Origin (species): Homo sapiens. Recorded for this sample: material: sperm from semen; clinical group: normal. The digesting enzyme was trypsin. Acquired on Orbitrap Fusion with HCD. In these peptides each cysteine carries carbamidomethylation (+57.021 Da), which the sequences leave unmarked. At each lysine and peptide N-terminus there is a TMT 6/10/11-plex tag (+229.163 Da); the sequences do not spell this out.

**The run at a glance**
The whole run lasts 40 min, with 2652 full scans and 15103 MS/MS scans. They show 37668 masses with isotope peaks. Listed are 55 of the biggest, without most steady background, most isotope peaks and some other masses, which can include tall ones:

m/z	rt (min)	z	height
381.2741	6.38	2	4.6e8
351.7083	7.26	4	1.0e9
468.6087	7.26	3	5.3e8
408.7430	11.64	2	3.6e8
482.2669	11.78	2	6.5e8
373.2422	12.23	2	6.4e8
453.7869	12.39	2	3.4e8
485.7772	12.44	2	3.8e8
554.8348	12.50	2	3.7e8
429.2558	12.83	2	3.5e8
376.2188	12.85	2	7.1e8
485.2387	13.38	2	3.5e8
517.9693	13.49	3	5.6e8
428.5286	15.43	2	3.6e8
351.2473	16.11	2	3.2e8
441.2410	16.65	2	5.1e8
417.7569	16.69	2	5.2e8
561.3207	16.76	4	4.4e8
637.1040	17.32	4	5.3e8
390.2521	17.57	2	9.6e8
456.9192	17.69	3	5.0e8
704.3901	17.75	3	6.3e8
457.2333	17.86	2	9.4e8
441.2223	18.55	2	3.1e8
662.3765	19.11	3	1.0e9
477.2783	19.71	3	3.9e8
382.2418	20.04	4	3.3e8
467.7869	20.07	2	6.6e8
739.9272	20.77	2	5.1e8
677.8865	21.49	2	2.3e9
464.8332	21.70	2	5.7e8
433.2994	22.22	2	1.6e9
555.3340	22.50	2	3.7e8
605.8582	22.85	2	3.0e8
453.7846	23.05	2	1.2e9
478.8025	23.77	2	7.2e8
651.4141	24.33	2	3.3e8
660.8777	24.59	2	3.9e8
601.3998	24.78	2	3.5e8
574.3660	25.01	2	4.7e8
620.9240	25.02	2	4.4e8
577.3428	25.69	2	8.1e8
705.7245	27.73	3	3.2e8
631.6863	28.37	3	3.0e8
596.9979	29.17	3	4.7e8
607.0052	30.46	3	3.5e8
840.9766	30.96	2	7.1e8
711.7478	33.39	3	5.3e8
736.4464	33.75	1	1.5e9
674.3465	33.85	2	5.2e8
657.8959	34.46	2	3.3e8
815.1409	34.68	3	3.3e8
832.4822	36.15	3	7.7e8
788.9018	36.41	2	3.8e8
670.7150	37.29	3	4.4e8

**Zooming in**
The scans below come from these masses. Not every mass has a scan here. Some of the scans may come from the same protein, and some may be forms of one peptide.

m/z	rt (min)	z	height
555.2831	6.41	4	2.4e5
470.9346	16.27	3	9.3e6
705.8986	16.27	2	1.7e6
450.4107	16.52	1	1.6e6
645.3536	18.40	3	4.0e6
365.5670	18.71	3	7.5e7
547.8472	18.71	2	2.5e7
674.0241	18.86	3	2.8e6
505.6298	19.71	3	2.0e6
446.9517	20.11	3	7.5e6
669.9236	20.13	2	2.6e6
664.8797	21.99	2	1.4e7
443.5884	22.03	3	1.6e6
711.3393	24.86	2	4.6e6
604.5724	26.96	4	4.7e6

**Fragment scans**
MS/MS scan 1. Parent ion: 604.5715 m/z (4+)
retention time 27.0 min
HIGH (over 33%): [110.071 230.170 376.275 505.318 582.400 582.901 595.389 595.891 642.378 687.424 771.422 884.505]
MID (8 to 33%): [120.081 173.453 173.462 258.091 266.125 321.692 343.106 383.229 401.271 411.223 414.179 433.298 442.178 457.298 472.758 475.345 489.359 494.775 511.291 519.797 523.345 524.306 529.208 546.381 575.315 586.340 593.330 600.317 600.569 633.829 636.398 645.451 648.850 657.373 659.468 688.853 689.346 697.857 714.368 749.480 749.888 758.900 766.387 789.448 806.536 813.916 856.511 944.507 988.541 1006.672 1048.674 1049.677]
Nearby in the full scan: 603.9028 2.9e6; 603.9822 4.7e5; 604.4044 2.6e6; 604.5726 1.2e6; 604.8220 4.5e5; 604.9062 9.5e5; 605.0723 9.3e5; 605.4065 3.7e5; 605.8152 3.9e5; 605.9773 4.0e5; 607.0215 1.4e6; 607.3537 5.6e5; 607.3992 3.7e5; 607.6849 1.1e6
ID: VQEANIHQFMAQFHEK
Match confidence: 99%
Peak identities:
- 376.275: y1
- 505.318: y2
- 642.378: y3
- 321.692: y3^2
- 789.448: y4
- 988.541: y6
- 494.775: y6^2
- 633.829: y8^2
- 697.857: y9^2
- 766.387: y10^2
- 457.298: b2
- 586.340: b3
- 657.373: b4
- 771.422: b5
- 884.505: b6
- 575.315: b8^2
- 648.850: b9^2
- 714.368: b10^2
- 749.888: b11^2
- 813.916: b12^2
- 688.853: y9-H2O^2
- 689.346: y9-NH3^2
- 856.511: a6
- 600.317: precursor-NH3^4
- 266.125: internal HQ
- 414.179: internal FHE
- 110.071: Imm-H
- 120.081: Imm-F
- 230.170: intact tag
- 600.569: precursor-NH3^4 isotope

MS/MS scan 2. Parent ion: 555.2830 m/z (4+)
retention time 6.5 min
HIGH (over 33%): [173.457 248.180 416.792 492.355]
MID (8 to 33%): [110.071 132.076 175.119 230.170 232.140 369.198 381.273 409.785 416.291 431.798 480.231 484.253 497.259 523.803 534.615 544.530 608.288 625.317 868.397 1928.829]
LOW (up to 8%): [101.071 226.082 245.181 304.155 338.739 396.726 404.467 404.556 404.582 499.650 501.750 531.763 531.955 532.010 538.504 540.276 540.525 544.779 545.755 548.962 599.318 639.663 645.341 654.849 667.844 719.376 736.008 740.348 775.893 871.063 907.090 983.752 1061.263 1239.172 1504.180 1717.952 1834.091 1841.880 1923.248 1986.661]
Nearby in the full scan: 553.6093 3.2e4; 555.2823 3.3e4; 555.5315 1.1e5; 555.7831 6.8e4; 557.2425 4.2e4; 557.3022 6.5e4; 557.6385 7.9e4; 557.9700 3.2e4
ID: none found

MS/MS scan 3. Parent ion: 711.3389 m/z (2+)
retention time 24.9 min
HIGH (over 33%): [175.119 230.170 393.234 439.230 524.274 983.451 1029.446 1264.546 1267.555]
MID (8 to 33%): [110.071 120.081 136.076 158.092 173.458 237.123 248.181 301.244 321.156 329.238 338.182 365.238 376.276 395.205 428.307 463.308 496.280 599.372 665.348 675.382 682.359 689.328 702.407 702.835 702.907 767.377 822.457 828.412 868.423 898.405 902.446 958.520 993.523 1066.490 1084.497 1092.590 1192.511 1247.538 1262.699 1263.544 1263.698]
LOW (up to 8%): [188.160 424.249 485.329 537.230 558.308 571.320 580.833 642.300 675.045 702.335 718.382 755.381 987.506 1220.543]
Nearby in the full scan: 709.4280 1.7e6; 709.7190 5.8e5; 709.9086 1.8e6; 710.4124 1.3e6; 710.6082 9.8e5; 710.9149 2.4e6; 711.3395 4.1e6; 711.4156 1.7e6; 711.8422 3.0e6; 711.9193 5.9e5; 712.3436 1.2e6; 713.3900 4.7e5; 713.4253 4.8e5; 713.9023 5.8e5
ID: YMWGTDTYR
Match confidence: 99%
Peak identities:
- 175.119: y1
- 338.182: y2
- 439.230: y3
- 898.405: y7
- 1029.446: y8
- 393.234: b1
- 524.274: b2
- 767.377: b4
- 868.423: b5
- 983.451: b6
- 1084.497: b7
- 158.092: y1-NH3
- 321.156: y2-NH3
- 537.230: y4-NH3
- 1066.490: b7-H2O
- 365.238: a1
- 496.280: a2
- 682.359: a3
- 702.335: precursor-H2O^2
- 136.076: Imm-Y
- 230.170: intact tag
- 702.835: precursor-H2O^2 isotope

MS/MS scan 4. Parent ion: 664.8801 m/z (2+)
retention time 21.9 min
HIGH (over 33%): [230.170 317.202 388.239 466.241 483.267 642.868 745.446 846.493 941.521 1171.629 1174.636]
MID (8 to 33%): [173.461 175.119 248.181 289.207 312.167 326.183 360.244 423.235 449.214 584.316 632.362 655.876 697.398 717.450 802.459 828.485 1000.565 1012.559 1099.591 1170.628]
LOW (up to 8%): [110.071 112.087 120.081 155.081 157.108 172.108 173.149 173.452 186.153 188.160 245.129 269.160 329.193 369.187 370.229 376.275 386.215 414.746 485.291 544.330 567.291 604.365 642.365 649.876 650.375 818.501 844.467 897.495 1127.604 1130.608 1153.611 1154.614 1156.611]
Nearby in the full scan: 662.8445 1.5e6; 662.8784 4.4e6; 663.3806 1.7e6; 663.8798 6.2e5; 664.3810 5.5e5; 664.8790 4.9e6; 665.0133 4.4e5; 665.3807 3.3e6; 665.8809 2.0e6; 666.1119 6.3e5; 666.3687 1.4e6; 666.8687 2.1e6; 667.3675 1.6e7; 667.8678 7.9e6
ID: SAPFLTPGPGR
Match confidence: 99%
Peak identities:
- 175.119: y1
- 329.193: y3
- 386.215: y4
- 483.267: y5
- 584.316: y6
- 697.398: y7
- 844.467: y8
- 941.521: y9
- 1012.559: y10
- 317.202: b1
- 388.239: b2
- 485.291: b3
- 632.362: b4
- 745.446: b5
- 846.493: b6
- 1000.565: b8
- 157.108: y1-H2O
- 312.167: y3-NH3
- 369.187: y4-NH3
- 466.241: y5-NH3
- 567.291: y6-NH3
- 370.229: b2-H2O
- 828.485: b6-H2O
- 289.207: a1
- 360.244: a2
- 604.365: a4
- 717.450: a5
- 818.501: a6
- 655.876: precursor-H2O^2
- 155.081: internal PG
- 245.129: internal PF
- 112.087: Imm-R-NH3
- 120.081: Imm-F
- 230.170: intact tag

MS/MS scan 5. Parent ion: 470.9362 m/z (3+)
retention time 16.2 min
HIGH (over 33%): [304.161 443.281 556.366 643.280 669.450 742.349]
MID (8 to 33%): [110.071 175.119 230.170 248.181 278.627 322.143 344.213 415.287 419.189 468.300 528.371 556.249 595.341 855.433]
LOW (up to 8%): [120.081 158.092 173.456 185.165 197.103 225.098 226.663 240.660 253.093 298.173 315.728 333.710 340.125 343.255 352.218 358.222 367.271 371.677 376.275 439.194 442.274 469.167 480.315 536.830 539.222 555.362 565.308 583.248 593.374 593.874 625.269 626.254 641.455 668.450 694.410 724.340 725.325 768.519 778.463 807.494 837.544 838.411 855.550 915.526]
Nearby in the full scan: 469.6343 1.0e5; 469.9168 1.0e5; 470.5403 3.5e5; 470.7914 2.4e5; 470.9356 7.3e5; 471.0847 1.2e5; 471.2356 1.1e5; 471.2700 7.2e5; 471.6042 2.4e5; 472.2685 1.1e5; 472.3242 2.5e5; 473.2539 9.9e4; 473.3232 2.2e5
ID: GGVILVSHDER
Match confidence: 99%
Peak identities:
- 175.119: y1
- 304.161: y2
- 419.189: y3
- 556.249: y4
- 278.627: y4^2
- 643.280: y5
- 322.143: y5^2
- 742.349: y6
- 371.677: y6^2
- 855.433: y7
- 344.213: b2
- 443.281: b3
- 556.366: b4
- 669.450: b5
- 768.519: b6
- 855.550: b7
- 158.092: y1-NH3
- 539.222: y4-NH3
- 625.269: y5-H2O
- 626.254: y5-NH3
- 724.340: y6-H2O
- 725.325: y6-NH3
- 838.411: y7-NH3
- 837.544: b7-H2O
- 415.287: a3
- 528.371: a4
- 641.455: a5
- 197.103: internal SH-CO
- 225.098: internal SH
- 253.093: internal HD
- 340.125: internal SHD
- 439.194: internal VSHD
- 469.167: internal SHDE
- 110.071: Imm-H
- 230.170: intact tag

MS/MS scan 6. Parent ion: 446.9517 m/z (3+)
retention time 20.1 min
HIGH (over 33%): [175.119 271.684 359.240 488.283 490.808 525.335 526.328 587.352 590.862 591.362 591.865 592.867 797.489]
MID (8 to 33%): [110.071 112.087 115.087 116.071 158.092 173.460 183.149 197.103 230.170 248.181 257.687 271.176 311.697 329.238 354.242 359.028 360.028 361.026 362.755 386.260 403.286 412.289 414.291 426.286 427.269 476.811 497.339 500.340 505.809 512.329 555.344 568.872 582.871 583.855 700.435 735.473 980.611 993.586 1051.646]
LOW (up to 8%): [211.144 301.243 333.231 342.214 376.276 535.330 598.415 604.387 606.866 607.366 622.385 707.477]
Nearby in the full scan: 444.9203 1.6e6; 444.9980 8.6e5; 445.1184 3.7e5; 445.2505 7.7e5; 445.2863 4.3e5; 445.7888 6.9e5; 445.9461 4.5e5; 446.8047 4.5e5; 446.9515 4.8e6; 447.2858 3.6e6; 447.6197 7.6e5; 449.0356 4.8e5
ID: VGRPIVEALR
Match confidence: 99%
Peak identities:
- 175.119: y1
- 359.240: y3
- 488.283: y4
- 587.352: y5
- 700.435: y6
- 797.489: y7
- 505.809: y9^2
- 329.238: b1
- 386.260: b2
- 271.684: b3^2
- 426.286: b6^2
- 980.611: b7
- 490.808: b7^2
- 1051.646: b8
- 526.328: b8^2
- 582.871: b9^2
- 158.092: y1-NH3
- 271.176: y2-NH3
- 342.214: y3-NH3
- 993.586: y9-NH3
- 525.335: b3-NH3
- 622.385: b4-NH3
- 311.697: b4-NH3^2
- 735.473: b5-NH3
- 301.243: a1
- 183.149: internal PI-CO
- 211.144: internal PI
- 112.087: Imm-R-NH3
- 230.170: intact tag

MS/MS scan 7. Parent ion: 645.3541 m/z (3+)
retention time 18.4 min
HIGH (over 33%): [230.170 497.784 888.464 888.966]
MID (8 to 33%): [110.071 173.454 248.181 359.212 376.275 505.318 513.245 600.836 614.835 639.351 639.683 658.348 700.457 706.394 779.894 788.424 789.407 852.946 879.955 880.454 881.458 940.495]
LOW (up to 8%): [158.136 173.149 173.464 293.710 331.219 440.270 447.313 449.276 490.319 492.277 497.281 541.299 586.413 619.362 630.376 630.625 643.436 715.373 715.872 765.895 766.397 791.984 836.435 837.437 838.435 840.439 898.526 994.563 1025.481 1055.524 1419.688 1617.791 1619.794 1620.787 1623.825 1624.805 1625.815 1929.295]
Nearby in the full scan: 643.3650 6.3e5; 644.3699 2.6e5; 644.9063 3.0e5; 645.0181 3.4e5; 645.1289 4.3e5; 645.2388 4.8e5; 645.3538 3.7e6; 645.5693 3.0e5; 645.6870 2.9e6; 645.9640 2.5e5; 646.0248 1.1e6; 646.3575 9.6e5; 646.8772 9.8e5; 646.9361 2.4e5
ID: EYKDSFSNEK
Match confidence: 99%
Peak identities:
- 376.275: y1
- 505.318: y2
- 619.362: y3
- 706.394: y4
- 940.495: y6
- 1055.524: y7
- 788.424: y9^2
- 359.212: b1
- 440.270: b3^2
- 994.563: b4
- 497.784: b4^2
- 541.299: b5^2
- 614.835: b6^2
- 658.348: b7^2
- 715.373: b8^2
- 779.894: b9^2
- 836.435: y5-NH3
- 331.219: a1
- 639.351: precursor-H2O^3
- 639.683: precursor-NH3^3
- 230.170: intact tag
- 715.872: b8^2 isotope
- 837.437: y5-NH3 isotope

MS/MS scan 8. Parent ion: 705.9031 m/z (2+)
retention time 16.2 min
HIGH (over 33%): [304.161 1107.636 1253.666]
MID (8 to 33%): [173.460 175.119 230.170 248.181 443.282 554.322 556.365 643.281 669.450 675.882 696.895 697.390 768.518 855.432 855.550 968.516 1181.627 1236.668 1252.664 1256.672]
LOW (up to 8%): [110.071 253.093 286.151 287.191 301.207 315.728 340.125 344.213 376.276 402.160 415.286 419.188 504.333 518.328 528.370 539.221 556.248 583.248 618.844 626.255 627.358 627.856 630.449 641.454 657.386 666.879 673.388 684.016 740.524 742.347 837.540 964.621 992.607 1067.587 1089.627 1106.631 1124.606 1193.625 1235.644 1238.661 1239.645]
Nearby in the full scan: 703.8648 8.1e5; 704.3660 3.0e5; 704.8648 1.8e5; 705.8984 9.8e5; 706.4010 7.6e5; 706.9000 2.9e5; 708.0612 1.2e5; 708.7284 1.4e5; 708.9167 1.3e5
Same neutral mass as scan 5, in a different charge state and at about the same time. Recurring here: scan 5's b7, y1, y2, y3, y4, y5, y6 and y7.
ID: GGVILVSHDER
Match confidence: 90%
Peak identities:
- 175.119: y1
- 304.161: y2
- 419.188: y3
- 556.248: y4
- 643.281: y5
- 742.347: y6
- 855.432: y7
- 968.516: y8
- 1067.587: y9
- 1124.606: y10
- 287.191: b1
- 344.213: b2
- 443.282: b3
- 556.365: b4
- 669.450: b5
- 768.518: b6
- 855.550: b7
- 992.607: b8
- 1107.636: b9
- 554.322: b9^2
- 1236.668: b10
- 618.844: b10^2
- 286.151: y2-H2O
- 402.160: y3-NH3
- 539.221: y4-NH3
- 626.255: y5-NH3
- 837.540: b7-H2O
- 1089.627: b9-H2O
- 415.286: a3
- 528.370: a4
- 641.454: a5
- 740.524: a6
- 964.621: a8
- 696.895: precursor-H2O^2
- 697.390: precursor-NH3^2
- 253.093: internal HD
- 340.125: internal SHD
- 110.071: Imm-H
- 230.170: intact tag

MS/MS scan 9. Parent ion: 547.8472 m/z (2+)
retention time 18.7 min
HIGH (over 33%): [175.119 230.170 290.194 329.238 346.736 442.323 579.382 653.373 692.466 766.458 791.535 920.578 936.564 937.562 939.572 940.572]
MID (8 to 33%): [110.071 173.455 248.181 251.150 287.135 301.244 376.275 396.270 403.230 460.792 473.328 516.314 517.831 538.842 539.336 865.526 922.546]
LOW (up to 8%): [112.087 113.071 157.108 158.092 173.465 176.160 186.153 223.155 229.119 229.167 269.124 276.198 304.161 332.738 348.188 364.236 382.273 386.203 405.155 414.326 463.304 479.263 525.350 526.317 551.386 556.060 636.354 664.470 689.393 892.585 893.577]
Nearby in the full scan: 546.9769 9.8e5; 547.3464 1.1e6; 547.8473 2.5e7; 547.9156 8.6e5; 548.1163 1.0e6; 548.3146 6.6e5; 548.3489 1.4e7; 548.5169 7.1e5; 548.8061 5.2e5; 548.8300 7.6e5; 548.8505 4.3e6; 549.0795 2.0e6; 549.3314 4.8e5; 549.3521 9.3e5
ID: VIHLVER
Match confidence: 99%
Peak identities:
- 175.119: y1
- 304.161: y2
- 403.230: y3
- 516.314: y4
- 653.373: y5
- 766.458: y6
- 329.238: b1
- 442.323: b2
- 579.382: b3
- 692.466: b4
- 346.736: b4^2
- 791.535: b5
- 396.270: b5^2
- 920.578: b6
- 460.792: b6^2
- 157.108: y1-H2O
- 158.092: y1-NH3
- 287.135: y2-NH3
- 386.203: y3-NH3
- 301.244: a1
- 414.326: a2
- 551.386: a3
- 664.470: a4
- 892.585: a6
- 538.842: precursor-H2O^2
- 539.336: precursor-NH3^2
- 223.155: internal IH-CO
- 229.119: internal VE
- 251.150: internal IH
- 364.236: internal IHL
- 463.304: internal IHLV
- 479.263: internal HLVE
- 110.071: Imm-H
- 112.087: Imm-R-NH3
- 230.170: intact tag

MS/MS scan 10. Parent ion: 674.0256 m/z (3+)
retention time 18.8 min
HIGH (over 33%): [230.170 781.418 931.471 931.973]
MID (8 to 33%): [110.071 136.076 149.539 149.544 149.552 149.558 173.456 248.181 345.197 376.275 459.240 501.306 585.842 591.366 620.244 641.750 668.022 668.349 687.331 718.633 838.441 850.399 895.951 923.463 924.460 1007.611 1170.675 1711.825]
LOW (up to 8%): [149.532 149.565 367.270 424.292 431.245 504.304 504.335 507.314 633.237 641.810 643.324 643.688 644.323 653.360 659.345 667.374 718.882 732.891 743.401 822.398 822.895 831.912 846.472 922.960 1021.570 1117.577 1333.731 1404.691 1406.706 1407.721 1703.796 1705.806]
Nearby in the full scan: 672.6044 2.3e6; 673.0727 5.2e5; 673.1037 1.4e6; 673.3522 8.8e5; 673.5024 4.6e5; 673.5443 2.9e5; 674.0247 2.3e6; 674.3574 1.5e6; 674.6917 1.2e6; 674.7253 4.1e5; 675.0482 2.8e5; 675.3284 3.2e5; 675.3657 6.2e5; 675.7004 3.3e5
ID: DNPMYYCNKK
Match confidence: 99%
Peak identities:
- 376.275: y1
- 367.270: y2^2
- 424.292: y3^2
- 1007.611: y4
- 504.304: y4^2
- 1170.675: y5
- 585.842: y5^2
- 1333.731: y6
- 667.374: y6^2
- 732.891: y7^2
- 781.418: y8^2
- 838.441: y9^2
- 345.197: b1
- 459.240: b2
- 687.331: b4
- 850.399: b5
- 822.895: b9^2
- 431.245: a2
- 822.398: a5
- 668.022: precursor-H2O^3
- 668.349: precursor-NH3^3
- 136.076: Imm-Y
- 230.170: intact tag

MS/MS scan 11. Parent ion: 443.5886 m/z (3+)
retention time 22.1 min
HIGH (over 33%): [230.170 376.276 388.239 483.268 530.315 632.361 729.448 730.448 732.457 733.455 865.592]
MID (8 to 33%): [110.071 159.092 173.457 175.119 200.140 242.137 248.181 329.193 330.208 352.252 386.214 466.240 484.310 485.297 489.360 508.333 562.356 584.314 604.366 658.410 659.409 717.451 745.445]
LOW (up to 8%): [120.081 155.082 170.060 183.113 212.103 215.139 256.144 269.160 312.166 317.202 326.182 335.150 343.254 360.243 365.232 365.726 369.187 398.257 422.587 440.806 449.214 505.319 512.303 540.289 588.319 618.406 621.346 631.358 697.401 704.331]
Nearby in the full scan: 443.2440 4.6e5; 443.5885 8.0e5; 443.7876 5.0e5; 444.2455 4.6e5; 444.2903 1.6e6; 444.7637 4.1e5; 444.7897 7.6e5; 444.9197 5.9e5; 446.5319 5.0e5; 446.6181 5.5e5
The same neutral mass as scan 4, at another charge and at about the same time. Shared peaks include scan 4's b4, b5, y1, y3, y4, y5, y6 and y7.
ID: SAPFLTPGPGR
Match confidence: 99%
Peak identities:
- 175.119: y1
- 329.193: y3
- 386.214: y4
- 483.268: y5
- 242.137: y5^2
- 584.314: y6
- 697.401: y7
- 317.202: b1
- 388.239: b2
- 485.297: b3
- 632.361: b4
- 745.445: b5
- 312.166: y3-NH3
- 369.187: y4-NH3
- 466.240: y5-NH3
- 360.243: a2
- 604.366: a4
- 717.451: a5
- 212.103: internal GPG
- 120.081: Imm-F
- 230.170: intact tag

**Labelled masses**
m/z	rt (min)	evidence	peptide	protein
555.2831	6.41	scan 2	unknown	-
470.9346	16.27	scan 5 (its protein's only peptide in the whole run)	GGVILVSHDER	ABCF3 (rests on one peptide)
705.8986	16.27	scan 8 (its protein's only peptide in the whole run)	GGVILVSHDER	ABCF3 (rests on one peptide)
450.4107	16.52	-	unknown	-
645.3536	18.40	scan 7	EYKDSFSNEK	ATRN
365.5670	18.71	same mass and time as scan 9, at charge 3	VIHLVER	BAG6
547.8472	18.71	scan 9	VIHLVER	BAG6
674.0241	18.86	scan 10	DNPMYYCNKK	ATRN
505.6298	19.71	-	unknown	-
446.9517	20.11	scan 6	VGRPIVEALR	GEMIN4
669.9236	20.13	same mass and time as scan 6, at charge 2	VGRPIVEALR	GEMIN4
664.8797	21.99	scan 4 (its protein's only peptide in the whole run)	SAPFLTPGPGR	CIMAP1B (rests on one peptide)
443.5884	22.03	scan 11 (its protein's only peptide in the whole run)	SAPFLTPGPGR	CIMAP1B (rests on one peptide)
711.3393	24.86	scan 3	YMWGTDTYR	UBE4A
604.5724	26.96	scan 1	VQEANIHQFMAQFHEK	UBE4A

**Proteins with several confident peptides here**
- Scans 1 and 3: 2 peptides of Ubiquitin conjugation factor E4 A (UBE4A, Q14139). These scans cover residues 365-380 and 754-762 of its 1066 residues.
- Scans 7 and 10: 2 peptides of Attractin (ATRN, O75882). These scans cover residues 750-759 and 1233-1242 of its 1429 residues.